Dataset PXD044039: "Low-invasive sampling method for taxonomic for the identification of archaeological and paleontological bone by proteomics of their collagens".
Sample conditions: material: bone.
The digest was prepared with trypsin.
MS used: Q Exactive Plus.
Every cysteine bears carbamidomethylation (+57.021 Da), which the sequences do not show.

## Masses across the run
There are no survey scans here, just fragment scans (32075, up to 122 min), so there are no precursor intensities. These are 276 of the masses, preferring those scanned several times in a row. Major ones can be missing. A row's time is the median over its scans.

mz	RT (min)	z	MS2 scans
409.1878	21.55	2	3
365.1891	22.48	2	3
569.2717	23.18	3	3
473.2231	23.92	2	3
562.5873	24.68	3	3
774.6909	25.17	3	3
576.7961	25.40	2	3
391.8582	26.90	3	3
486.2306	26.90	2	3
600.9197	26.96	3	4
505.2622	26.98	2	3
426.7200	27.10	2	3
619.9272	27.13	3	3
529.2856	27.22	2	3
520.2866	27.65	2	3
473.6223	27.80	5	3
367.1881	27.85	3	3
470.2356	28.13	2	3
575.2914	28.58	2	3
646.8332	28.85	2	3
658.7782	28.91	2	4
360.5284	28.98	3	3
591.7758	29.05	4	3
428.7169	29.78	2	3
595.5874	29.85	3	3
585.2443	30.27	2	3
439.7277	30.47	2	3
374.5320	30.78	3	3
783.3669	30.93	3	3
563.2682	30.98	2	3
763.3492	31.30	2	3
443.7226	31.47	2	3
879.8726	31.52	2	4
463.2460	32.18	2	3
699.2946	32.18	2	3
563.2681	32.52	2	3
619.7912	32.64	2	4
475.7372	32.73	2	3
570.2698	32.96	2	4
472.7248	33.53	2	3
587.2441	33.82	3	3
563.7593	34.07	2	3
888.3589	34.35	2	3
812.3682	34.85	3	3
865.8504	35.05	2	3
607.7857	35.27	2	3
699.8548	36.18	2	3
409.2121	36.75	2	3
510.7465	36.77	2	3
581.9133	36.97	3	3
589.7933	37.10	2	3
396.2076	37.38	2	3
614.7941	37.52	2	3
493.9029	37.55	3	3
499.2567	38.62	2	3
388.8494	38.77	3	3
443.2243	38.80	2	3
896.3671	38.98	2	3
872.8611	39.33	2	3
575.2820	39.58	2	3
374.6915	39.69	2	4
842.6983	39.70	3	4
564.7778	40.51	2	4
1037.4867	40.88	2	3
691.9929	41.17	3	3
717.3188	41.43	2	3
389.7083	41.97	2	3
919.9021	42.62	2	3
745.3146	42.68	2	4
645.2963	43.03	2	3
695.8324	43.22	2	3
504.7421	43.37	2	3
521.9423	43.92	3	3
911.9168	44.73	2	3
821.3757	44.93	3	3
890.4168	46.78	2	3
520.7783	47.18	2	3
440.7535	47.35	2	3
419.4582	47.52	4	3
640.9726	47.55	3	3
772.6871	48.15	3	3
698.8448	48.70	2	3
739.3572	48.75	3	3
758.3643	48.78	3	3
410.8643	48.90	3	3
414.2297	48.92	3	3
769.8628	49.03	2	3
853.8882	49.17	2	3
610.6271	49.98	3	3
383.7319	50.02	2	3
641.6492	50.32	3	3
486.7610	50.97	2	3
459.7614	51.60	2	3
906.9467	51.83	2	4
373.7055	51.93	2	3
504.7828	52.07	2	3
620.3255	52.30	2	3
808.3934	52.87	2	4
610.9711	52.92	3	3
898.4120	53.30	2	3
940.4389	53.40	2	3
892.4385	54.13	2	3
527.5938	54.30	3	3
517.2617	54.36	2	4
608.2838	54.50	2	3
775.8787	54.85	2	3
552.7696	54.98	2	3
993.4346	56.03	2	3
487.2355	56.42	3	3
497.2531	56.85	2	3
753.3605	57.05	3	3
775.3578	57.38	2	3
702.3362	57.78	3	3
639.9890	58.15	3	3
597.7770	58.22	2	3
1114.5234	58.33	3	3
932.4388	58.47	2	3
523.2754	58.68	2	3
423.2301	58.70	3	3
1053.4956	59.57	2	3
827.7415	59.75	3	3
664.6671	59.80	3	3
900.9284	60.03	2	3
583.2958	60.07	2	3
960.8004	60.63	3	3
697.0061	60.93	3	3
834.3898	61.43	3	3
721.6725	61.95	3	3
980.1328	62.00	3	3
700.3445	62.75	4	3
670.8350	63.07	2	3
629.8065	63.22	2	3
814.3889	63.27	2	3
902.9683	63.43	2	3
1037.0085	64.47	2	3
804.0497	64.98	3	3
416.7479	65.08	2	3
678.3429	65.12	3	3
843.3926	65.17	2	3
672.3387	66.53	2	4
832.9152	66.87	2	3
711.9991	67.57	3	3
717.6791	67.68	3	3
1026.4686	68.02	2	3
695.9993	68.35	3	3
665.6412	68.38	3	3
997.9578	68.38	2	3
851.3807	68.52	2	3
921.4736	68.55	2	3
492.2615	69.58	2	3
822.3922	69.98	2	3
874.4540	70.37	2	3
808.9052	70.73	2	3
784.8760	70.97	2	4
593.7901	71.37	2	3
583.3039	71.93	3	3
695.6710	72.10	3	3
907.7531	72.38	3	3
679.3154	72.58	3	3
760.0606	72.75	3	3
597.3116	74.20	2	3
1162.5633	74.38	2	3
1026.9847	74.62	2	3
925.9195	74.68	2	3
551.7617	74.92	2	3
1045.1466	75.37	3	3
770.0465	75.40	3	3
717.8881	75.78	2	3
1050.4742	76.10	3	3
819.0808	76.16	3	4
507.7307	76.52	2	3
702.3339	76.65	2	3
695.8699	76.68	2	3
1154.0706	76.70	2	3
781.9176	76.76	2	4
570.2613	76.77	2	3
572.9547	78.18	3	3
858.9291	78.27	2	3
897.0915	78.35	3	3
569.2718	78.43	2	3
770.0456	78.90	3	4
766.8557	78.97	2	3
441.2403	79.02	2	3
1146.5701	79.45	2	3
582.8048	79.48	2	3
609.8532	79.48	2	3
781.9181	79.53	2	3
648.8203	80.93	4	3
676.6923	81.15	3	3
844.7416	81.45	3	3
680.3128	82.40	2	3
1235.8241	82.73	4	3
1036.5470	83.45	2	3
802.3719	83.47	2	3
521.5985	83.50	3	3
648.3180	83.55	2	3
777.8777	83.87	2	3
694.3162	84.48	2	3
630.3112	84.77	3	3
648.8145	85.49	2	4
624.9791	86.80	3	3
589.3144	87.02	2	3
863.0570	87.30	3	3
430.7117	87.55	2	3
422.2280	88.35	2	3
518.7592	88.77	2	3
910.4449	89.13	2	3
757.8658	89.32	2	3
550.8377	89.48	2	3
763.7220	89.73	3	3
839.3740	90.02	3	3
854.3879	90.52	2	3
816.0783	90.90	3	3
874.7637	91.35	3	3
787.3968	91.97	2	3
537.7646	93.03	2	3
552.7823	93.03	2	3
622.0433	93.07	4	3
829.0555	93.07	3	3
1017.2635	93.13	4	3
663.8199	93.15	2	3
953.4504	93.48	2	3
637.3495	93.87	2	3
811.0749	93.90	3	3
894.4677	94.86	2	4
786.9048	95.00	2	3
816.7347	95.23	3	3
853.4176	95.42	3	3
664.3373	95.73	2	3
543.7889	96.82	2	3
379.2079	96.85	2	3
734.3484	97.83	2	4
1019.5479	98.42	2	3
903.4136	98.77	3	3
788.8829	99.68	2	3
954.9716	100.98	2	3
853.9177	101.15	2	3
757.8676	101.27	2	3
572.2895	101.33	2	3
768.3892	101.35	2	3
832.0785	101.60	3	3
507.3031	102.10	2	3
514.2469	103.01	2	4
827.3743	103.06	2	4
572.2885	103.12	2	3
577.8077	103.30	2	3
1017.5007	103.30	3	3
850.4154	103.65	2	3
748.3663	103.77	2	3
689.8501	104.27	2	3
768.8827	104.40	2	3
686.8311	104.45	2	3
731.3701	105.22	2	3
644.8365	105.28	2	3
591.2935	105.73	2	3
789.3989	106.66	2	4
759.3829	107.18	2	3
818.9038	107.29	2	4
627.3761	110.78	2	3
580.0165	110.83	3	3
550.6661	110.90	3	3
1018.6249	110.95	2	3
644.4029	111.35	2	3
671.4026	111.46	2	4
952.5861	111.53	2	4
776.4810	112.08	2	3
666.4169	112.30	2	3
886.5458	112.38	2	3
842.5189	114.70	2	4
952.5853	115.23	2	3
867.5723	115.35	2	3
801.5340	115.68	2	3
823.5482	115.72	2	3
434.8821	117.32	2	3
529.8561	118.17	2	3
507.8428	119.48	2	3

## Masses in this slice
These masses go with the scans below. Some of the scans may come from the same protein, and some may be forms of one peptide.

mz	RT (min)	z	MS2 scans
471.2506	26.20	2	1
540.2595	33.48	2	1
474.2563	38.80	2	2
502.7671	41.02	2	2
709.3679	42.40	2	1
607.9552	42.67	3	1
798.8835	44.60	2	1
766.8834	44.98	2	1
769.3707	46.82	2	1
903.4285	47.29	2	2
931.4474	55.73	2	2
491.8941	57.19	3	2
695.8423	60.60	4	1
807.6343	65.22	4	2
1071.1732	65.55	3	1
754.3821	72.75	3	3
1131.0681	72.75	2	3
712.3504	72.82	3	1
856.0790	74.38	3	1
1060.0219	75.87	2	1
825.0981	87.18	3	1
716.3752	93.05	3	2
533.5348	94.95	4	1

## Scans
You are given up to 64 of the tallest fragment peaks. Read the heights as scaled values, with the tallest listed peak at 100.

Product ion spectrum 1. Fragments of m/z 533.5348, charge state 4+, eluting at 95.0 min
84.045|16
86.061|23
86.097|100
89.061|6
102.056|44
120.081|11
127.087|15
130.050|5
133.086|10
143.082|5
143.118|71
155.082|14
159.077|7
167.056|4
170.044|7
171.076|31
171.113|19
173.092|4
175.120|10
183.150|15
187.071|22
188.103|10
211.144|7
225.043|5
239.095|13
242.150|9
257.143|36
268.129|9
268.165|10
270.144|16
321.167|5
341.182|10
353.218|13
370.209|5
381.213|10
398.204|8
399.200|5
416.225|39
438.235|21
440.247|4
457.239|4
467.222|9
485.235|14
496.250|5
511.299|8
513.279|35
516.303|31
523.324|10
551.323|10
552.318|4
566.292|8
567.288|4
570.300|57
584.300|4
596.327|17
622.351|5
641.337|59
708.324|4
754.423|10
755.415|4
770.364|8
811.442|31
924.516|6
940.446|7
Peak identities:
84.045 Imm-E-H2O
86.097 Imm-L/I
102.056 Imm-E
127.087 GP-CO internal
143.082 P[Oxidation]G-CO internal
143.118 a2
155.082 GP internal
159.077 GE-CO internal
171.076 P[Oxidation]G internal
171.113 b2
175.120 y1
183.150 PL-CO internal
187.071 GE internal
211.144 PL internal
242.150 GIA internal
257.143 y5 2+
268.129 P[Oxidation]GP internal
268.165 GPL internal
270.144 P[Oxidation]GV internal
341.182 b4
381.213 P[Oxidation]GPL internal
398.204 P[Oxidation]GVAG internal
399.200 y4-NH3
416.225 y4
438.235 P[Oxidation]GPLG internal
440.247 b5
485.235 P[Oxidation]GVAGS internal
496.250 y5-NH3
513.279 y5
551.323 P[Oxidation]GPLGI internal
570.300 y6
596.327 y13 2+
641.337 y7
Top candidate: GLP[Oxidation]GVAGSVGEP[Oxidation]GPLGIAGPP[Oxidation]GAR, probability 0.65
Source protein: Collagen alpha-2(I) chain (COL1A2, P02465, Bos taurus), if the peptide is right

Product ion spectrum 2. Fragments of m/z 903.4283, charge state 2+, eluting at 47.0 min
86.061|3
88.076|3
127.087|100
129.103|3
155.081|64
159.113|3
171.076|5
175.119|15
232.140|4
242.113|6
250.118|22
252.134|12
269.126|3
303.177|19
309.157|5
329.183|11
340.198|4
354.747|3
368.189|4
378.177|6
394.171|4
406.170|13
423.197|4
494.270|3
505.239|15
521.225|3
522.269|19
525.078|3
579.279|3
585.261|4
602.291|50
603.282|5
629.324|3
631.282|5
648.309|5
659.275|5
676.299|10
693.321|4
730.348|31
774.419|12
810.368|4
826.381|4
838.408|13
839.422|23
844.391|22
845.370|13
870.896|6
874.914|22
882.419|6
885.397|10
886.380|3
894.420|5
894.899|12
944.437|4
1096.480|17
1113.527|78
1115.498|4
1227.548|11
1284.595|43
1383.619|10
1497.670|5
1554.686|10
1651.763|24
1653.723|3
Peak identities:
127.087 a2
155.081 b2
171.076 P[Oxidation]G internal
175.119 y1
232.140 y2
242.113 GAP[Oxidation] internal
252.134 b3
269.126 PGN internal
303.177 y3
309.157 b4
406.170 b5-NH3
423.197 b5
494.270 a6
505.239 b6-NH3
522.269 b6
579.279 b7
585.261 y6-NH3
602.291 y6
676.299 b8-NH3
693.321 b8
730.348 y8
826.381 y18 2+
844.391 y9
874.914 y19 2+
894.420 p-H2O 2+
894.899 p-NH3 2+
1096.480 y12-NH3
1113.527 y12
1227.548 y13
1284.595 y14
1651.763 y18
Top candidate: GPPGNVGNP[Oxidation]GVNGAP[Oxidation]GEAGR, probability 0.70
Source protein: Collagen alpha-2(I) chain (COL1A2, P02465, Bos taurus), if the peptide is right

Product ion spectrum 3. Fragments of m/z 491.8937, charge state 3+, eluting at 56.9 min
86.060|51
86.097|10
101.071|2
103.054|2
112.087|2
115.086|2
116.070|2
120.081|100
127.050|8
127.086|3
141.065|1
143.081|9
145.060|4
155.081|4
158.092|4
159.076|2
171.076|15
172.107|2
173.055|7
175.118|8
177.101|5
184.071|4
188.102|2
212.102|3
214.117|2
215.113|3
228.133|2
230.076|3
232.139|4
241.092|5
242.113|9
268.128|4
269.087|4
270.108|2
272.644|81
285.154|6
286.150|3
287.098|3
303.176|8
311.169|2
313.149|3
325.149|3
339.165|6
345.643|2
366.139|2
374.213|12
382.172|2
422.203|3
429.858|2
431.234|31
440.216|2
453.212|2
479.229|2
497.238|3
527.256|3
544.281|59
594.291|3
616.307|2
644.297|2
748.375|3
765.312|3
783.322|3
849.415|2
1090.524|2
Peak identities:
112.087 Imm-R-NH3
115.086 AA-CO internal
120.081 Imm-F
127.086 GP-CO internal
141.065 TG-H2O internal
143.081 AA internal
145.060 a2
155.081 GP internal
158.092 y1-NH3
159.076 TG internal
171.076 P[Oxidation]G internal
173.055 b2
175.118 y1
212.102 GGP internal
215.113 y2-NH3
230.076 b3
232.139 y2
242.113 P[Oxidation]GA internal
268.128 GPP[Oxidation] internal
269.087 b4-H2O
272.644 y6 2+
286.150 y3-NH3
287.098 b4
303.176 y3
313.149 P[Oxidation]GAA internal
325.149 GGPP[Oxidation] internal
339.165 PP[Oxidation]GA internal
366.139 b5-H2O
374.213 y4
431.234 y5
440.216 PP[Oxidation]GAT internal
527.256 y6-NH3
544.281 y6
594.291 y13 2+
748.375 y8
765.312 b10-H2O
783.322 b10
849.415 y9
1090.524 y12
Top candidate: GDGGPP[Oxidation]GATGFP[Oxidation]GAAGR, probability 0.65
Source protein: Collagen alpha-2(I) chain (COL1A2, P02465, Bos taurus), if the peptide is right

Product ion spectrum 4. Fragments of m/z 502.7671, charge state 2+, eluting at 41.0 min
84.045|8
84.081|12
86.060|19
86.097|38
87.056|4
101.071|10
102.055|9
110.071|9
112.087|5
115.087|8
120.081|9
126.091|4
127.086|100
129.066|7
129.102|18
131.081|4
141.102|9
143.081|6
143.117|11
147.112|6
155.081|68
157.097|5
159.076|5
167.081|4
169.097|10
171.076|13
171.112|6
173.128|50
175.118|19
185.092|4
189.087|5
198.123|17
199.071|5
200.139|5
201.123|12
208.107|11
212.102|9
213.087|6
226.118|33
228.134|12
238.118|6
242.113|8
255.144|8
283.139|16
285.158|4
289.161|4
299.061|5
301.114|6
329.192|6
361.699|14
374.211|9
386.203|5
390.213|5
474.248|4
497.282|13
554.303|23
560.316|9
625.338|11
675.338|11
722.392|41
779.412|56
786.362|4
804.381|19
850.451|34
Peak identities:
101.071 AG-CO internal
112.087 Imm-R-NH3
127.086 a2
129.066 AG internal
141.102 PA-CO internal
155.081 b2
169.097 PA internal
175.118 y1
198.123 a3
208.107 b3-H2O
226.118 b3
255.144 y2-NH3
283.139 b4
329.192 y3
361.699 y8 2+
390.213 y9 2+
497.282 y5
554.303 y6
625.338 y7
722.392 y8
779.412 y9
850.451 y10
Top candidate: GPAGPAGPAGPR, probability 0.99
Source protein: Collagen alpha-2(I) chain (COL1A2, P02465, Bos taurus)

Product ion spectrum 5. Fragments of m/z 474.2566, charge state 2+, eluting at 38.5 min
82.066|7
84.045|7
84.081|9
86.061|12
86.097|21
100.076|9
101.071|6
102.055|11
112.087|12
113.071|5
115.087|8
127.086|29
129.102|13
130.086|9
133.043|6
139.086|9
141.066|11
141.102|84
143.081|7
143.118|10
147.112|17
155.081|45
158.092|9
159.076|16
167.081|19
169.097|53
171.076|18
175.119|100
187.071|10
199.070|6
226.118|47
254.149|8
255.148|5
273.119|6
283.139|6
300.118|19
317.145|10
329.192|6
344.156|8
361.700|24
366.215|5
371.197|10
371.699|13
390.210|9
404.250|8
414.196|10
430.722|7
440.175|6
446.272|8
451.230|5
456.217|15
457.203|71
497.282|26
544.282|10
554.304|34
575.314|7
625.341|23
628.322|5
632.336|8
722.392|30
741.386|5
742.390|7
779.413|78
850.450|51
Relative to scan 4, this peptide measures about 57.02 Da lighter. The peaks in common include that scan's y5, y6, y7, y8, y8 2+, y9, y9 2+ and y10. Moved by the same mass: that scan's b3 to 169.097 (b2 here), b4 to 226.118 (b3 here).
Peak identities:
112.087 Imm-R-NH3
127.086 GP-CO internal
141.102 a2
155.081 GP internal
158.092 y1-NH3
169.097 b2
175.119 y1
226.118 b3
255.148 y2-NH3
283.139 GPAG internal
329.192 y3
361.700 y8 2+
390.210 y9 2+
451.230 b6
497.282 y5
554.304 y6
625.341 y7
722.392 y8
779.413 y9
850.450 y10
Top candidate: PAGPAGPAGPR, probability 0.99
Source protein: Collagen alpha-2(I) chain (COL1A2, P02465, Bos taurus)

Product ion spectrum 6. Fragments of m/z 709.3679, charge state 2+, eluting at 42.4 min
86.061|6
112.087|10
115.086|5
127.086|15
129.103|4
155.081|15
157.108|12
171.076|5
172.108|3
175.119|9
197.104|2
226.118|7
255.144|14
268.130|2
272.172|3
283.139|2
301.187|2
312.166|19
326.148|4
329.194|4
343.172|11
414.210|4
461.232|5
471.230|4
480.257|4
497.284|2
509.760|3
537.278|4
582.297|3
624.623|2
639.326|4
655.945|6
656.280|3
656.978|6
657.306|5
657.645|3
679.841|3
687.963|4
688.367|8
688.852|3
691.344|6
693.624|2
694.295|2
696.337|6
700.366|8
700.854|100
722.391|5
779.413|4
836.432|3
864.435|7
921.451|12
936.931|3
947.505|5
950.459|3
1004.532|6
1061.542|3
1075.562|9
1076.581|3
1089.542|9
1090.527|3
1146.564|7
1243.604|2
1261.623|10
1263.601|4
Compared with scan 4, the neutral mass is about 413.20 Da heavier. The peaks in common include that scan's y1, y3, y5, y8 and y9. Moved by the same mass: that scan's b3 to 639.326 (b7 here), b4 to 696.337 (b8 here).
Peak identities:
112.087 Imm-R-NH3
127.086 GP-CO internal
155.081 GP internal
157.108 y1-H2O
175.119 y1
197.104 b2-NH3
226.118 AGP internal
255.144 y2-NH3
272.172 y2
283.139 GPAG internal
312.166 y3-NH3
326.148 b3-NH3
329.194 y3
343.172 b3
414.210 b4
461.232 b11 2+
471.230 b5
480.257 y5-NH3
497.284 y5
509.760 b12 2+
537.278 y6-NH3
639.326 b7
696.337 b8
700.366 p-H2O 2+
700.854 p-NH3 2+
722.391 y8
779.413 y9
836.432 a10
864.435 b10
921.451 b11
947.505 y11
1004.532 y12
1061.542 a13
1075.562 y13
1089.542 b13
1146.564 b14
1243.604 b15
1261.623 y15
Top candidate: RGEAGPAGPAGPAGPR, probability 0.99
Source protein: Collagen alpha-2(I) chain (COL1A2, P02465, Bos taurus)

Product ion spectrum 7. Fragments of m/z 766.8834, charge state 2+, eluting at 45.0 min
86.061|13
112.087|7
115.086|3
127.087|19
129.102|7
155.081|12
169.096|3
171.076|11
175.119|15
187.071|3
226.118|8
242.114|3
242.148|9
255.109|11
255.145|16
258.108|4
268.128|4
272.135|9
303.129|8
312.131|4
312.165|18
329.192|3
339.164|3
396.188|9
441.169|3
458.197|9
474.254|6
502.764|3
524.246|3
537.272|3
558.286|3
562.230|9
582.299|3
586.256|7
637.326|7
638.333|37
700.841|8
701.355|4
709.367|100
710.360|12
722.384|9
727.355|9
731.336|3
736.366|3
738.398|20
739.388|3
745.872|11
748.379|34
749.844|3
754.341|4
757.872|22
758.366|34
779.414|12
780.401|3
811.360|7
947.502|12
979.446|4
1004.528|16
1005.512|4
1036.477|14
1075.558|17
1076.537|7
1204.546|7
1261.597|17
Relative to scan 6, the neutral mass is about 115.03 Da heavier. Recurring here: that scan's y1, y3, y8, y9, y11, y12 and y13. Shifted by that mass: scan 6's b3 to 458.197 (b4 here), b5 to 586.256 (b6 here), b7 to 754.341 (b8 here), b8 to 811.360 (b9 here), b10 to 979.446 (b11 here).
Peak identities:
112.087 Imm-R-NH3
127.087 GP-CO internal
155.081 GP internal
169.096 PA internal
175.119 y1
187.071 GE internal
226.118 AGP internal
255.109 b2-NH3
255.145 y2-NH3
258.108 GEA internal
272.135 b2
312.131 b3-NH3
312.165 y3-NH3
329.192 y3
441.169 b4-NH3
458.197 b4
474.254 y11 2+
502.764 y12 2+
537.272 y6-NH3
586.256 b6
709.367 y16 2+
722.384 y8
754.341 b8
757.872 p-H2O 2+
758.366 p-NH3 2+
779.414 y9
811.360 b9
947.502 y11
979.446 b11
1004.528 y12
1036.477 b12
1075.558 y13
1261.597 b15
Top candidate: DRGEAGPAGPAGPAGPR, probability 0.99
Source protein: Collagen alpha-2(I) chain (COL1A2, P02465, Bos taurus)

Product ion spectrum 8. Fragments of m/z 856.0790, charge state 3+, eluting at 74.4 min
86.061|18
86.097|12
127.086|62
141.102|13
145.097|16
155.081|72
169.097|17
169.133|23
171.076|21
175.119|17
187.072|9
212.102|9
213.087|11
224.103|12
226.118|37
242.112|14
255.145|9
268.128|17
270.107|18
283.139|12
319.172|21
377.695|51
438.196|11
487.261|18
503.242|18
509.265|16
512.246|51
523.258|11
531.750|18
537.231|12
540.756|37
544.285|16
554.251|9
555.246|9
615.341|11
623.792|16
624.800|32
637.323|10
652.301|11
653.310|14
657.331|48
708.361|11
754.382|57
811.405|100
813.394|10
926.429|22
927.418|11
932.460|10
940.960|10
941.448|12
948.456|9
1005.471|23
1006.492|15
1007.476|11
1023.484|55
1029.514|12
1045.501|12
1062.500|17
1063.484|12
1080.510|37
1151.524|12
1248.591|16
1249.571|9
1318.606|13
Peak identities:
175.119 y1
187.072 b2
319.172 y3
487.261 y5
537.231 b6-NH3
544.285 y6
554.251 b6
624.800 y14 2+
653.310 y15 2+
1007.476 y11
1045.501 b12-NH3
1151.524 y13
1248.591 y14
Top candidate: GENGPVGPTGPVGAAGPSGPN[Deamidated]GPPGPAGSR, probability 0.75
Source protein: Collagen alpha-2(I) chain (COL1A2, P02465, Bos taurus), if the peptide is right

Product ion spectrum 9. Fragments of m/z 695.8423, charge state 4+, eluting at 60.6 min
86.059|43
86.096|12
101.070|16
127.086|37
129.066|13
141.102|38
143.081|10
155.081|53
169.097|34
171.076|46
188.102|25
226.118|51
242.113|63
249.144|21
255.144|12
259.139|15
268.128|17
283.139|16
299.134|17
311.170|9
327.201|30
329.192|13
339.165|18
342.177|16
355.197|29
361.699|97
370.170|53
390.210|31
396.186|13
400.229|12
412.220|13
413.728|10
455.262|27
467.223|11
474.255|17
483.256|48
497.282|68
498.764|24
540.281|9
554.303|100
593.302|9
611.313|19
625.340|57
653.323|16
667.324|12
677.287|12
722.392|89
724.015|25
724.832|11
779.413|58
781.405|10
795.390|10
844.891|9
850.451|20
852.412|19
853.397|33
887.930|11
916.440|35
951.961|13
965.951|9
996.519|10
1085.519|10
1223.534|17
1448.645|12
Relative to scan 7, the neutral mass is about 1247.59 Da heavier. The peaks in common include scan 7's y3, y8, y9 and y11 2+.
Peak identities:
86.096 Imm-L/I
101.070 a2
127.086 GP-CO internal
129.066 b2
141.102 PA-CO internal
143.081 P[Oxidation]G-CO internal
155.081 GP internal
169.097 PA internal
171.076 P[Oxidation]G internal
226.118 GPA internal
242.113 b3
249.144 y5 2+
255.144 y2-NH3
268.128 P[Oxidation]GP internal
283.139 GPAG internal
299.134 b4
329.192 y3
339.165 AP[Oxidation]GP internal
342.177 a5
355.197 P[Oxidation]GAI internal
361.699 y8 2+
370.170 b5
390.210 y9 2+
396.186 P[Oxidation]GPAG internal
400.229 y4
412.220 P[Oxidation]GAIG internal
455.262 a6
467.223 P[Oxidation]GPAGA internal
474.255 y11 2+
483.256 b6
497.282 y5
540.281 b7
554.303 y6
593.302 b8-H2O
611.313 b8
625.340 y7
667.324 y23 3+
722.392 y8
724.015 y25 3+
779.413 y9
795.390 y18 2+
850.451 y10
852.412 y19 2+
853.397 b20 2+
887.930 y20 2+
916.440 y21 2+
951.961 y22 2+
965.951 b23 2+
1085.519 y25 2+
Top candidate: GAP[Oxidation]GAIGAP[Oxidation]GPAGANGDRGEAGPAGPAGPAGPR, probability 0.65
Source protein: Collagen alpha-2(I) chain (COL1A2, P02465, Bos taurus), if the peptide is right

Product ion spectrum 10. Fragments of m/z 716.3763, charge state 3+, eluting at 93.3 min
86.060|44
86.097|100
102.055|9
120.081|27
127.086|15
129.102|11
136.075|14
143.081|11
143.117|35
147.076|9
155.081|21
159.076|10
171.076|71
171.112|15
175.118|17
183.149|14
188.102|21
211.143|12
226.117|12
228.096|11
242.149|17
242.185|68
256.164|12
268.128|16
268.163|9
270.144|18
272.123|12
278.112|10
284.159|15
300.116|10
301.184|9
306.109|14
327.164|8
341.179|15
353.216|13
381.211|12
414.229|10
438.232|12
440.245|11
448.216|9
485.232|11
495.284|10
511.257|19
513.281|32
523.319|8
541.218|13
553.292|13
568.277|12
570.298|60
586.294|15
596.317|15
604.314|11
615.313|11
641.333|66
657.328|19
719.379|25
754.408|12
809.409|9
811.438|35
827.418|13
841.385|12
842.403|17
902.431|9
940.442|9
Peak identities:
86.097 Imm-L/I
102.055 Imm-E
143.117 a2
171.112 b2
175.118 y1
226.117 AGP internal
242.149 GIA internal
256.164 a3
268.128 GPP[Oxidation] internal
270.144 P[Oxidation]GV internal
284.159 b3
300.116 GEP[Oxidation] internal
341.179 b4
440.245 b5
485.232 P[Oxidation]GVAGS internal
513.281 y5
570.298 y6
604.314 y13 2+
641.333 y7
754.408 b9
811.438 b10
Top candidate: GLP[Oxidation]GVAGSVGEP[Oxidation]GP[Oxidation]LGIAGPP[Oxidation]GAR, probability 0.35
Source protein: Collagen alpha-2(I) chain (COL1A2, P02465, Bos taurus), if the peptide is right

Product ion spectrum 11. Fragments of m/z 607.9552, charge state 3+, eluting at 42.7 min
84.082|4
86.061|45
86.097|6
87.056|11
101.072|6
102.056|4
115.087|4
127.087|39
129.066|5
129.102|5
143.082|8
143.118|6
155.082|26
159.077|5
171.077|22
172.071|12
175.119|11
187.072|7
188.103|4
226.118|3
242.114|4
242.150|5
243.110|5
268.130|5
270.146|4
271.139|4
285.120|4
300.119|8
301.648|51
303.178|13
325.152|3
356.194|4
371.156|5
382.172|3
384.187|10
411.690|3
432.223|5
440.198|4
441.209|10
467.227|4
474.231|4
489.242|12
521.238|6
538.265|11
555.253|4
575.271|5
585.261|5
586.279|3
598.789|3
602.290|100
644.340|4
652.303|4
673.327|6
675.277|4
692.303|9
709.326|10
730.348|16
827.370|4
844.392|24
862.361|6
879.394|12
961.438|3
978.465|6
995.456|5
Peak identities:
87.056 Imm-N
101.072 GA-CO internal
102.056 Imm-E
127.087 a2
129.066 GA internal
143.082 P[Oxidation]G-CO internal
155.082 b2
159.077 GE-CO internal
171.077 P[Oxidation]G internal
172.071 GN internal
175.119 y1
187.072 GE internal
242.114 GAP[Oxidation] internal
243.110 NGA internal
268.130 b3
270.146 P[Oxidation]GV internal
271.139 GNV internal
285.120 P[Oxidation]GN internal
300.119 P[Oxidation]GE internal
301.648 y6 2+
303.178 y3
325.152 b4
371.156 AP[Oxidation]GE internal
382.172 PP[Oxidation]GN internal
384.187 P[Oxidation]GNV internal
432.223 y4
441.209 P[Oxidation]GNVG internal
489.242 y5
521.238 b6-NH3
538.265 b6
555.253 P[Oxidation]GNVGN internal
585.261 y6-NH3
602.290 y6
673.327 y7
692.303 b8-NH3
709.326 b8
730.348 y8
827.370 y9-NH3
844.392 y9
879.394 b10
961.438 b11-NH3
978.465 b11
Top candidate: GPP[Oxidation]GNVGNP[Oxidation]GVNGAP[Oxidation]GEAGR, probability 0.70
Source protein: Collagen alpha-2(I) chain (COL1A2, P02465, Bos taurus), if the peptide is right

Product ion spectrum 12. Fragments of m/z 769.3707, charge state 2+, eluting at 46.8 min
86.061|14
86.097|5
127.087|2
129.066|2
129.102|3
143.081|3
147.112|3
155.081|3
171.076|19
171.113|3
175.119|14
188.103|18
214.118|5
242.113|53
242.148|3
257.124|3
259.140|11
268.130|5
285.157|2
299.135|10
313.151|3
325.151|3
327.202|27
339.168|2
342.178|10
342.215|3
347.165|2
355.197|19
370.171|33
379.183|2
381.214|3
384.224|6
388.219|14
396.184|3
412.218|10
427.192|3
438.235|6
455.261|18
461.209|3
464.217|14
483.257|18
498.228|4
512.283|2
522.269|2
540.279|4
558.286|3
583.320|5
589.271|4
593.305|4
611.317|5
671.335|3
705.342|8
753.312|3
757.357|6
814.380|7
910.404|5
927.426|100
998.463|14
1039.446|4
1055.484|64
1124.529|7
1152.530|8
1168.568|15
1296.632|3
Peak identities:
86.097 Imm-L/I
127.087 GP-CO internal
129.066 b2
143.081 P[Oxidation]G-CO internal
155.081 GP internal
171.076 P[Oxidation]G internal
171.113 IG internal
175.119 y1
214.118 a3
242.113 b3
242.148 GAI internal
268.130 P[Oxidation]GP internal
299.135 b4
313.151 AP[Oxidation]GA internal
339.168 AP[Oxidation]GP internal
342.178 a5
347.165 y3
355.197 P[Oxidation]GAI internal
370.171 b5
412.218 P[Oxidation]GAIG internal
455.261 a6
461.209 y4
464.217 y10 2+
483.257 b6
512.283 a7
522.269 b7-H2O
540.279 b7
583.320 a8
589.271 y6
593.305 b8-H2O
611.317 b8
705.342 y16 2+
757.357 y8
814.380 y9
910.404 y10-NH3
927.426 y10
998.463 y11
1055.484 y12
1168.568 y13
1296.632 y15
Top candidate: GAP[Oxidation]GAIGAP[Oxidation]GPAGANGDR, probability 0.90
Source protein: Collagen alpha-2(I) chain (COL1A2, P02465, Bos taurus)

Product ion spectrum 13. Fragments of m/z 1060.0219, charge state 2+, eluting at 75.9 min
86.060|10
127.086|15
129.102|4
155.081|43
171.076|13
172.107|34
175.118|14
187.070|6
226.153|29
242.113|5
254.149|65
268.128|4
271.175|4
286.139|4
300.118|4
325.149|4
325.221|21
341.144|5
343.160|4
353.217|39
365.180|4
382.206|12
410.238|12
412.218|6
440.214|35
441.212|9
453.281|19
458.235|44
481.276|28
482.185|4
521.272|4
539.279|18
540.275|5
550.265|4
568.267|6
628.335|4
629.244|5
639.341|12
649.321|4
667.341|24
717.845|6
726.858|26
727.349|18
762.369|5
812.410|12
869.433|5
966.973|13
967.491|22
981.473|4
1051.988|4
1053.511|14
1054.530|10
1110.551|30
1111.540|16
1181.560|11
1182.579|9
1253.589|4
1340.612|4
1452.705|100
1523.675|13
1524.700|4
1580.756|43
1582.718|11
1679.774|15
Peak identities:
127.086 PG-CO internal
155.081 PG internal
171.076 P[Oxidation]G internal
175.118 y1
187.070 b2
242.113 GAP[Oxidation] internal
254.149 PGV internal
341.144 b4
343.160 AP[Oxidation]GT internal
353.217 PGVV internal
410.238 PGVVG internal
412.218 a5
440.214 b5
441.212 y4-NH3
458.235 y4
481.276 PGVVGA internal
521.272 b6-H2O
539.279 b6
628.335 y6
639.341 a8
649.321 b8-H2O
667.341 b8
717.845 y16-H2O 2+
726.858 y16 2+
762.369 y17 2+
812.410 y8
869.433 y9
966.973 y22 2+
1053.511 y11
1110.551 y12
1452.705 y16
1580.756 y18
Top candidate: GEPGVVGAP[Oxidation]GTAGPSGPSGLPGER, probability 0.70
Source protein: Collagen alpha-2(I) chain (COL1A2, P02465, Bos taurus), if the peptide is right

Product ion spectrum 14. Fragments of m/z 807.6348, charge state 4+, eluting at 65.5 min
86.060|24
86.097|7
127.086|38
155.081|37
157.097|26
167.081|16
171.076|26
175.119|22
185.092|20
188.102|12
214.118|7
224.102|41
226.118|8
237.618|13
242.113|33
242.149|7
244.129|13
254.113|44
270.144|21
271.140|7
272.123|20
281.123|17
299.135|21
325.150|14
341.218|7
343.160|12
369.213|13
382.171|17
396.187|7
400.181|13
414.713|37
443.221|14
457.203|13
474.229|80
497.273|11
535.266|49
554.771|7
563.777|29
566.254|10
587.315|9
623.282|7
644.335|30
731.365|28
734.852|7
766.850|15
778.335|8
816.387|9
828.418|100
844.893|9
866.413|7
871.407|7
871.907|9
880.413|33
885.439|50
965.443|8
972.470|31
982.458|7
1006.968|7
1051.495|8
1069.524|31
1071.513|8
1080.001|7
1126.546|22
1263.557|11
Peak identities:
86.097 Imm-L/I
127.086 a2
155.081 b2
157.097 GV internal
167.081 PS-H2O internal
171.076 P[Oxidation]G internal
175.119 y1
185.092 PS internal
214.118 a3
224.102 b3-H2O
226.118 AGP internal
237.618 y4 2+
242.113 b3
254.113 P[Oxidation]GT-H2O internal
270.144 P[Oxidation]GV internal
271.140 a4
272.123 P[Oxidation]GT internal
281.123 b4-H2O
299.135 b4
325.150 GPP[Oxidation]G internal
343.160 AP[Oxidation]GT internal
369.213 P[Oxidation]GVV internal
396.187 b5
400.181 P[Oxidation]GTAG internal
414.713 y8 2+
443.221 y9 2+
457.203 y4-NH3
474.229 y4
497.273 P[Oxidation]GVVGA internal
535.266 y11 2+
554.771 y12-H2O 2+
563.777 y12 2+
566.254 b7
587.315 y5
623.282 b14-H2O 2+
644.335 y6
731.365 y7
734.852 y16 2+
766.850 b17 2+
778.335 b9
816.387 b18 2+
828.418 y8
844.893 b19 2+
871.407 b20-H2O 2+
871.907 b20-NH3 2+
880.413 b20 2+
885.439 y9
965.443 b22 2+
972.470 y10
1006.968 b23-H2O 2+
1051.495 b24 2+
1069.524 y11
1080.001 b25 2+
1126.546 y12
1263.557 b14
Top candidate: GPSGPP[Oxidation]GPDGNKGEP[Oxidation]GVVGAP[Oxidation]GTAGPSGPSGLP[Oxidation]GER, probability 0.70
Source protein: Collagen alpha-2(I) chain (COL1A2, P02465, Bos taurus), if the peptide is right

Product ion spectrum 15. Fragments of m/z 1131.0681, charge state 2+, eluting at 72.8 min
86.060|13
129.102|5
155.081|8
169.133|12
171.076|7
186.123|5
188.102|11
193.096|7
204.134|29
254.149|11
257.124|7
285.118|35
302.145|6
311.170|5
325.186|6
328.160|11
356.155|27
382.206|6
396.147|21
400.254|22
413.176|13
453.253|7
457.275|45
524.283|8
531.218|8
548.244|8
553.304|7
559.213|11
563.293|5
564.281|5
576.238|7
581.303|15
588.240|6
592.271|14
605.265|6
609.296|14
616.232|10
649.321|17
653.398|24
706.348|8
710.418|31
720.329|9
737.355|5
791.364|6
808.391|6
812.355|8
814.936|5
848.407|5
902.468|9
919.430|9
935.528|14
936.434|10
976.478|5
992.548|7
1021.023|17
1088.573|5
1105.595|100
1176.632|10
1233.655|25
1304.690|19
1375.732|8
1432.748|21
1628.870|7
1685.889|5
Peak identities:
129.102 y1-H2O
155.081 GP internal
171.076 P[Oxidation]G internal
186.123 y2-H2O
193.096 a2
204.134 y2
254.149 GPV internal
257.124 GAAG internal
285.118 P[Oxidation]GN internal
311.170 GPVG internal
325.186 AGPV internal
356.155 P[Oxidation]GNA internal
382.206 QGPV internal
400.254 y4
413.176 P[Oxidation]GNAG internal
457.275 y5
548.244 a6
559.213 b6-NH3
576.238 b6
616.232 b7-NH3
653.398 y7
710.418 y8
812.355 b9-NH3
814.936 y19 2+
935.528 y10
992.548 y11
1021.023 y24 2+
1088.573 y12-NH3
1105.595 y12
1176.632 y13
1233.655 y14
1304.690 y15
1375.732 y16
1432.748 y17
1628.870 y19
1685.889 y20
Top candidate: GYP[Oxidation]GNAGPVGAAGAP[Oxidation]GPQGPVGPVGK, probability 0.70
Source protein: Collagen alpha-2(I) chain (COL1A2, P02465, Bos taurus), if the peptide is right

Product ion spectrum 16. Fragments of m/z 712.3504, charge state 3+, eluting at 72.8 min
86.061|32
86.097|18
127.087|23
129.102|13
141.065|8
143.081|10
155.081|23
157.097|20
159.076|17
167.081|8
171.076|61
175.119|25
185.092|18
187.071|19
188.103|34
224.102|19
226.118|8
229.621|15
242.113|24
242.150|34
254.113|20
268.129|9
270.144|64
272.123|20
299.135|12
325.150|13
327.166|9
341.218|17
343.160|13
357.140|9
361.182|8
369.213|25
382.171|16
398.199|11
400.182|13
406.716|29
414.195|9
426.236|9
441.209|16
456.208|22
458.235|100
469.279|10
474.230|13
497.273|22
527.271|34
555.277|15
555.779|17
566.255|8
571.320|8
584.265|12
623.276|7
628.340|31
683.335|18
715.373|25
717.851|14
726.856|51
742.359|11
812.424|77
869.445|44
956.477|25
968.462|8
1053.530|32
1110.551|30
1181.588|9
Peak identities:
86.097 Imm-L/I
127.087 GP-CO internal
129.102 GV-CO internal
143.081 P[Oxidation]G-CO internal
155.081 GP internal
157.097 GV internal
159.076 a2
171.076 P[Oxidation]G internal
175.119 y1
185.092 AP[Oxidation] internal
187.071 b2
226.118 AGP internal
229.621 y4 2+
242.113 GAP[Oxidation] internal
270.144 P[Oxidation]GV internal
272.123 a3
299.135 GAP[Oxidation]G internal
327.166 TAGP internal
343.160 AP[Oxidation]GT internal
357.140 b4
361.182 y3
369.213 P[Oxidation]GVV internal
398.199 y8-NH3 2+
400.182 P[Oxidation]GTAG internal
406.716 y8 2+
426.236 P[Oxidation]GVVG internal
441.209 y4-NH3
456.208 b5
458.235 y4
497.273 P[Oxidation]GVVGA internal
527.271 y11 2+
555.277 b6
555.779 y12 2+
571.320 y5
628.340 y6
683.335 b8
715.373 y7
717.851 y16-H2O 2+
726.856 y16 2+
812.424 y8
869.445 y9
956.477 y10
1053.530 y11
1110.551 y12
1181.588 y13
Top candidate: GEP[Oxidation]GVVGAP[Oxidation]GTAGPSGPSGLPGER, probability 0.70
Source protein: Collagen alpha-2(I) chain (COL1A2, P02465, Bos taurus), if the peptide is right

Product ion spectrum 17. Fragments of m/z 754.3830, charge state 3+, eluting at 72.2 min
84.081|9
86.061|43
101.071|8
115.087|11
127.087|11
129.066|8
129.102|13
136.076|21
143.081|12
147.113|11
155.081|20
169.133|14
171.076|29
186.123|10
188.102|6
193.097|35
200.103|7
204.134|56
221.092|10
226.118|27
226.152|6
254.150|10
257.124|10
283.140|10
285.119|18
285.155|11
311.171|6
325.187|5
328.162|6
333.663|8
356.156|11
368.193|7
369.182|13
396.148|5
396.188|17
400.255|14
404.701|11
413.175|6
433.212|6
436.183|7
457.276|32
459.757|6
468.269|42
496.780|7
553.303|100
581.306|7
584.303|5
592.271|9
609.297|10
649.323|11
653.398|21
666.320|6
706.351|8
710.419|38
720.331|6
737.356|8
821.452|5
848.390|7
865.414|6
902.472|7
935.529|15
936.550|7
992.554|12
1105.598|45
Peak identities:
84.081 Imm-K-NH3
101.071 Imm-Q
115.087 AA-CO internal
127.087 GP-CO internal
129.066 AG internal
129.102 y1-H2O
136.076 Imm-Y
143.081 AA internal
147.113 y1
155.081 GP internal
171.076 P[Oxidation]G internal
186.123 y2-H2O
193.097 a2
200.103 GAA internal
204.134 y2
221.092 b2
226.118 PQ internal
254.150 GPV internal
257.124 GAAG internal
283.140 GPQ internal
285.119 P[Oxidation]GN internal
311.171 GPVG internal
325.187 AGPV internal
356.156 P[Oxidation]GNA internal
396.188 P[Oxidation]GPQ internal
400.255 y4
413.175 P[Oxidation]GNAG internal
457.276 y5
459.757 y10-NH3 2+
468.269 y10 2+
496.780 y11 2+
553.303 y12 2+
653.398 y7
710.419 y8
821.452 y9-NH3
935.529 y10
992.554 y11
1105.598 y12
Top candidate: GYP[Oxidation]GNAGPVGAAGAP[Oxidation]GPQGPVGPVGK, probability 0.30
Source protein: Collagen alpha-2(I) chain (COL1A2, P02465, Bos taurus), if the peptide is right

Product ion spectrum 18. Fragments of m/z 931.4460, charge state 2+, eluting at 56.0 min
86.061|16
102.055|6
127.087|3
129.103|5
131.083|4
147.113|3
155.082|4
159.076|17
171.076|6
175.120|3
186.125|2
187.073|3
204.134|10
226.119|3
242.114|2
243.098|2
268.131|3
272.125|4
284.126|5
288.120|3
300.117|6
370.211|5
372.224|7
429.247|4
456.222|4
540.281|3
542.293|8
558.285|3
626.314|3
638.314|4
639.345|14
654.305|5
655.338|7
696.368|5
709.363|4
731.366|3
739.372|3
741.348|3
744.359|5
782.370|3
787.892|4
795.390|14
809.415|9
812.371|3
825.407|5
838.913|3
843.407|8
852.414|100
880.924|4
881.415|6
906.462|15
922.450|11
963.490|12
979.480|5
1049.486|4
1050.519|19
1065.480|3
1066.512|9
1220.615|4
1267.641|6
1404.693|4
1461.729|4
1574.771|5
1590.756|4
Peak identities:
127.087 GP-CO internal
129.103 y1-H2O
131.083 a2
147.113 y1
155.082 GP internal
159.076 b2
171.076 GP[Oxidation] internal
186.125 y2-H2O
204.134 y2
226.119 GPA internal
242.114 SGP internal
268.131 GPP[Oxidation] internal
272.125 b3
284.126 GP[Oxidation]P[Oxidation] internal
372.224 y4
429.247 y5
542.293 y6
639.345 y7
696.368 y8
739.372 y17 2+
809.415 y9
812.371 b9
843.407 y19-H2O 2+
852.414 y19 2+
880.924 y20 2+
906.462 y10
922.450 p-H2O 2+
963.490 y11
1050.519 y12
1220.615 y14
Top candidate: TGP[Oxidation]P[Oxidation]GP[Oxidation]SGISGPP[Oxidation]GPP[Oxidation]GPAGK, probability 0.75
Source protein: Collagen alpha-2(I) chain (COL1A2, P02465, Bos taurus), if the peptide is right

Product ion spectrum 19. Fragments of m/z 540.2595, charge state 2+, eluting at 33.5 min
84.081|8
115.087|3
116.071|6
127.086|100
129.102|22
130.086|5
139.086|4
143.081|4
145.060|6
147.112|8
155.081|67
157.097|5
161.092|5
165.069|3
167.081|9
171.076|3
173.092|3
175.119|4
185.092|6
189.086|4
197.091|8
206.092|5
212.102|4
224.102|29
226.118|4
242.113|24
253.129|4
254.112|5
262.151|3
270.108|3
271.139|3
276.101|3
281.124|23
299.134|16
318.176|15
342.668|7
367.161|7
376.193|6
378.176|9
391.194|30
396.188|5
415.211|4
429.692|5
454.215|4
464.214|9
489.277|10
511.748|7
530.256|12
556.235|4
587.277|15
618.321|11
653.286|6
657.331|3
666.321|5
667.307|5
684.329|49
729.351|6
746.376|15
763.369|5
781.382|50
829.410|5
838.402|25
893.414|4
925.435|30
Peak identities:
84.081 Imm-K-NH3
127.086 a2
129.102 y1-H2O
130.086 y1-NH3
145.060 SG internal
147.112 y1
155.081 b2
157.097 PS-CO internal
167.081 PS-H2O internal
185.092 PS internal
224.102 b3-H2O
242.113 b3
270.108 GPD internal
271.139 a4
281.124 b4-H2O
299.134 b4
318.176 y3
342.668 y7 2+
367.161 PGPD internal
378.176 b5-H2O
391.194 y8 2+
396.188 b5
454.215 y10-H2O 2+
464.214 PPGPD internal
511.748 y11 2+
530.256 y5
587.277 y6
666.321 y7-H2O
667.307 y7-NH3
684.329 y7
763.369 y8-H2O
781.382 y8
838.402 y9
925.435 y10
Top candidate: GPSGPPGPDGNK, probability 0.99
Source protein: Collagen alpha-2(I) chain (COL1A2, P02465, Bos taurus)

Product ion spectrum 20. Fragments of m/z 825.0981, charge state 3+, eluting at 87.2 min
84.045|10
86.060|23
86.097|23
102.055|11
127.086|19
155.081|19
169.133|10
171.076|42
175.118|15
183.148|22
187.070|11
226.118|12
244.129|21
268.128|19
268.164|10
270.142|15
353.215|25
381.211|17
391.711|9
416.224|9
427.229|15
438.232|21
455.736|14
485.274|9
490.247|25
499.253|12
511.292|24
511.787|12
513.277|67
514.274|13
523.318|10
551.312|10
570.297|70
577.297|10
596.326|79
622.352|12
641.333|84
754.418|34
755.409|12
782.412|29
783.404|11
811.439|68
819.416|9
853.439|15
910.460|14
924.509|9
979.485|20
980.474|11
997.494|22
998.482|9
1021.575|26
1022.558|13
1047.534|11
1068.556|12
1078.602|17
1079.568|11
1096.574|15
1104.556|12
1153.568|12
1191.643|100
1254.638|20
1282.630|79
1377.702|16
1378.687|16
Peak identities:
84.045 Imm-E-H2O
86.097 Imm-L/I
102.055 Imm-E
127.086 GP-CO internal
155.081 GP internal
171.076 P[Oxidation]G internal
175.118 y1
187.070 b2
226.118 AGP internal
244.129 GSV internal
268.128 P[Oxidation]GP internal
268.164 GPL internal
270.142 P[Oxidation]GV internal
381.211 P[Oxidation]GPL internal
391.711 b8 2+
416.224 y4
427.229 b9 2+
438.232 P[Oxidation]GPLG internal
455.736 b10 2+
490.247 b11-H2O 2+
499.253 b11 2+
511.292 y11 2+
513.277 b5
551.312 P[Oxidation]GPLGI internal
570.297 y6
577.297 b13 2+
596.326 y13 2+
641.333 y7
754.418 y8
782.412 b8
811.439 y9
819.416 p-NH3 3+
853.439 b9
910.460 b10
924.509 y10
979.485 b11-H2O
980.474 b11-NH3
997.494 b11
1021.575 y11
1078.602 y12
1096.574 b12
1191.643 y13
1254.638 a14
1282.630 b14
1377.702 y15
Top candidate: GERGLP[Oxidation]GVAGSVGEP[Oxidation]GPLGIAGPP[Oxidation]GAR, probability 0.65
Source protein: Collagen alpha-2(I) chain (COL1A2, P02465, Bos taurus), if the peptide is right

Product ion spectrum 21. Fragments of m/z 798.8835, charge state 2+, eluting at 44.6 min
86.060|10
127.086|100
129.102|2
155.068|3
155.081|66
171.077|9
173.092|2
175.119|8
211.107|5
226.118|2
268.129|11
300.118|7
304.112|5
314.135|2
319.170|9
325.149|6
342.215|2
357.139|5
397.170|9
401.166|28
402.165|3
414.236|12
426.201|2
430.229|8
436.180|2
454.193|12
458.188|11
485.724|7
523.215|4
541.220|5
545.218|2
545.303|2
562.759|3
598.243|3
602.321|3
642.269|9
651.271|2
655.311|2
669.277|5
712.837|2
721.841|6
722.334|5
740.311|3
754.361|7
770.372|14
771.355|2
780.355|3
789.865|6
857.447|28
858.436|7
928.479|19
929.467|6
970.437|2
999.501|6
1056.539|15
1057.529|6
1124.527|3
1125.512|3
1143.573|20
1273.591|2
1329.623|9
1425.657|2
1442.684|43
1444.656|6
Peak identities:
127.086 a2
155.081 b2
171.077 P[Oxidation]G internal
175.119 y1
211.107 PP[Oxidation] internal
226.118 AGP internal
268.129 b3
300.118 P[Oxidation]GE internal
319.170 y3
325.149 b4
397.170 PP[Oxidation]GE internal
436.180 b5-H2O
454.193 b5
523.215 b6-H2O
541.220 b6
545.303 y5
598.243 b7
602.321 y6
651.271 b8-H2O
669.277 b8
712.837 y16-H2O 2+
721.841 y16 2+
740.311 b9
770.372 y17 2+
789.865 p-H2O 2+
857.447 y9
928.479 y10
1056.539 y12
1143.573 y13
1329.623 y15
1425.657 y16-NH3
1442.684 y16
Top candidate: GPP[Oxidation]GESGAAGPTGP[Oxidation]IGSR, probability 0.75
Source protein: Collagen alpha-2(I) chain (COL1A2, P02465, Bos taurus), if the peptide is right

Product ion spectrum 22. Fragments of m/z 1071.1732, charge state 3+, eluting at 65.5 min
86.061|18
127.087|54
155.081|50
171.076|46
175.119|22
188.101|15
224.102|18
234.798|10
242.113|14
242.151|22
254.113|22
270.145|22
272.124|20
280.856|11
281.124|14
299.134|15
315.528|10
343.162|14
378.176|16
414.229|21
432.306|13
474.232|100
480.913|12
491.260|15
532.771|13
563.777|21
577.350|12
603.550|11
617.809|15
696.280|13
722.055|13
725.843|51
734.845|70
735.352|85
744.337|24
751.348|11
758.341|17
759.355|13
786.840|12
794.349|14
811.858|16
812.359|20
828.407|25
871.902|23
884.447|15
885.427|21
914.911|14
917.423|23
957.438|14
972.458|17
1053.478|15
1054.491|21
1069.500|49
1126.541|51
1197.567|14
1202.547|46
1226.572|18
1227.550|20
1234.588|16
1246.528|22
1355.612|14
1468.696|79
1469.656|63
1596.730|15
Peak identities:
127.087 a2
155.081 b2
171.076 P[Oxidation]G internal
175.119 y1
224.102 b3-H2O
242.113 b3
254.113 P[Oxidation]GT-H2O internal
272.124 P[Oxidation]GT internal
281.124 b4-H2O
299.134 b4
343.162 AP[Oxidation]GT internal
378.176 b5-H2O
474.232 y4
563.777 y12 2+
725.843 y16-H2O 2+
734.845 y16 2+
735.352 y16 2+ M+1
828.407 y8
885.427 y9
957.438 b22 2+
972.458 y10
1069.500 y11
1126.541 y12
1197.567 y13
1246.528 b14-NH3
1468.696 y16
1596.730 y18
Top candidate: GPSGPP[Oxidation]GPDGNKGEPGVVGAP[Oxidation]GTAGPSGPSGLP[Oxidation]GER, probability 0.25; else GPSGPPGPDGNKGEP[Oxidation]GVVGAP[Oxidation]GTAGPSGPSGLP[Oxidation]GER, probability 0.10
Source protein: Collagen alpha-2(I) chain (COL1A2, P02465, Bos taurus), if the peptide is right

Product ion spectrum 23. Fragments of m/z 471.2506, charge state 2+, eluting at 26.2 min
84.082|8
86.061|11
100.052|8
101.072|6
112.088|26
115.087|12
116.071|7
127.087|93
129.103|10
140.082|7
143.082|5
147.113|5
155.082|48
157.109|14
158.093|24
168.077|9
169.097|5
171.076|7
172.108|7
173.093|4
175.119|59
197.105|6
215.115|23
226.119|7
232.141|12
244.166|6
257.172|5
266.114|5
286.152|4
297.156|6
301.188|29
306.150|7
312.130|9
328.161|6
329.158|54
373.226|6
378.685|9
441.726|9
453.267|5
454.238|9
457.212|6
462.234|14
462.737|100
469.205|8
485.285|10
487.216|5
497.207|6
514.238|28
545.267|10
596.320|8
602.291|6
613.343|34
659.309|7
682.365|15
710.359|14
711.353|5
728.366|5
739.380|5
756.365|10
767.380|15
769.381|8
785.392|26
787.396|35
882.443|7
Peak identities:
101.072 Imm-Q
112.088 Imm-R-NH3
127.087 GP-CO internal
155.082 GP internal
157.109 y1-H2O
158.093 y1-NH3
175.119 y1
197.105 b2-NH3
215.115 y2-NH3
232.141 y2
306.150 b6 2+
312.130 b3-NH3
329.158 b3
457.212 b4
462.737 p-NH3 2+
485.285 y5
497.207 b5-NH3
514.238 b5
596.320 y6-NH3
613.343 y6
682.365 a7
710.359 b7
728.366 y7
767.380 b8
785.392 y8
Top candidate: RGDQGPVGR, probability 0.99
Source protein: Collagen alpha-2(I) chain (COL1A2, P02465, Bos taurus)

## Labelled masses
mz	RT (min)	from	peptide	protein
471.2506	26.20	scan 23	RGDQGPVGR	COL1A2
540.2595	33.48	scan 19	GPSGPPGPDGNK	COL1A2
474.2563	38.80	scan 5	PAGPAGPAGPR	COL1A2
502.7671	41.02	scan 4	GPAGPAGPAGPR	COL1A2
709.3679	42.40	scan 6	RGEAGPAGPAGPAGPR	COL1A2
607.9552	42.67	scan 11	GPP[Oxidation]GNVGNP[Oxidation]GVNGAP[Oxidation]GEAGR (uncertain)	COL1A2, if the peptide is right
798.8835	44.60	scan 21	GPP[Oxidation]GESGAAGPTGP[Oxidation]IGSR (uncertain)	COL1A2, if the peptide is right
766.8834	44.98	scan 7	DRGEAGPAGPAGPAGPR	COL1A2
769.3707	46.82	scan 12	GAP[Oxidation]GAIGAP[Oxidation]GPAGANGDR	COL1A2
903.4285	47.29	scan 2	GPPGNVGNP[Oxidation]GVNGAP[Oxidation]GEAGR (uncertain)	COL1A2, if the peptide is right
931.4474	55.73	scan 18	TGP[Oxidation]P[Oxidation]GP[Oxidation]SGISGPP[Oxidation]GPP[Oxidation]GPAGK (uncertain)	COL1A2, if the peptide is right
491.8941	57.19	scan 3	GDGGPP[Oxidation]GATGFP[Oxidation]GAAGR (uncertain)	COL1A2, if the peptide is right
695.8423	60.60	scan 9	GAP[Oxidation]GAIGAP[Oxidation]GPAGANGDRGEAGPAGPAGPAGPR (uncertain)	COL1A2, if the peptide is right
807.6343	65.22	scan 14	GPSGPP[Oxidation]GPDGNKGEP[Oxidation]GVVGAP[Oxidation]GTAGPSGPSGLP[Oxidation]GER (uncertain)	COL1A2, if the peptide is right
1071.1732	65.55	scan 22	GPSGPP[Oxidation]GPDGNKGEPGVVGAP[Oxidation]GTAGPSGPSGLP[Oxidation]GER (only a guess)	COL1A2, if the peptide is right
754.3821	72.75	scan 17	GYP[Oxidation]GNAGPVGAAGAP[Oxidation]GPQGPVGPVGK (only a guess)	COL1A2, if the peptide is right
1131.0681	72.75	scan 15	GYP[Oxidation]GNAGPVGAAGAP[Oxidation]GPQGPVGPVGK (uncertain)	COL1A2, if the peptide is right
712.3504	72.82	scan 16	GEP[Oxidation]GVVGAP[Oxidation]GTAGPSGPSGLPGER (uncertain)	COL1A2, if the peptide is right
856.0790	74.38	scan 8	GENGPVGPTGPVGAAGPSGPN[Deamidated]GPPGPAGSR (uncertain)	COL1A2, if the peptide is right
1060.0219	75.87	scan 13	GEPGVVGAP[Oxidation]GTAGPSGPSGLPGER (uncertain)	COL1A2, if the peptide is right
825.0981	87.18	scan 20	GERGLP[Oxidation]GVAGSVGEP[Oxidation]GPLGIAGPP[Oxidation]GAR (uncertain)	COL1A2, if the peptide is right
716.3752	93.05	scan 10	GLP[Oxidation]GVAGSVGEP[Oxidation]GP[Oxidation]LGIAGPP[Oxidation]GAR (only a guess)	COL1A2, if the peptide is right
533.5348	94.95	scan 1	GLP[Oxidation]GVAGSVGEP[Oxidation]GPLGIAGPP[Oxidation]GAR (uncertain)	COL1A2, if the peptide is right

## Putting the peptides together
- Scans 4, 5, 6, 7, 12, 19 and 23: 7 peptides of Collagen alpha-2(I) chain (COL1A2, P02465, Bos taurus). These scans cover residues 608-619, 674-706 and 820-828 of its 1364 residues. Scans 1, 2, 3, 8, 9, 10, 11, 13, 14, 15, 16, 17, 18, 20, 21 and 22 may belong here too.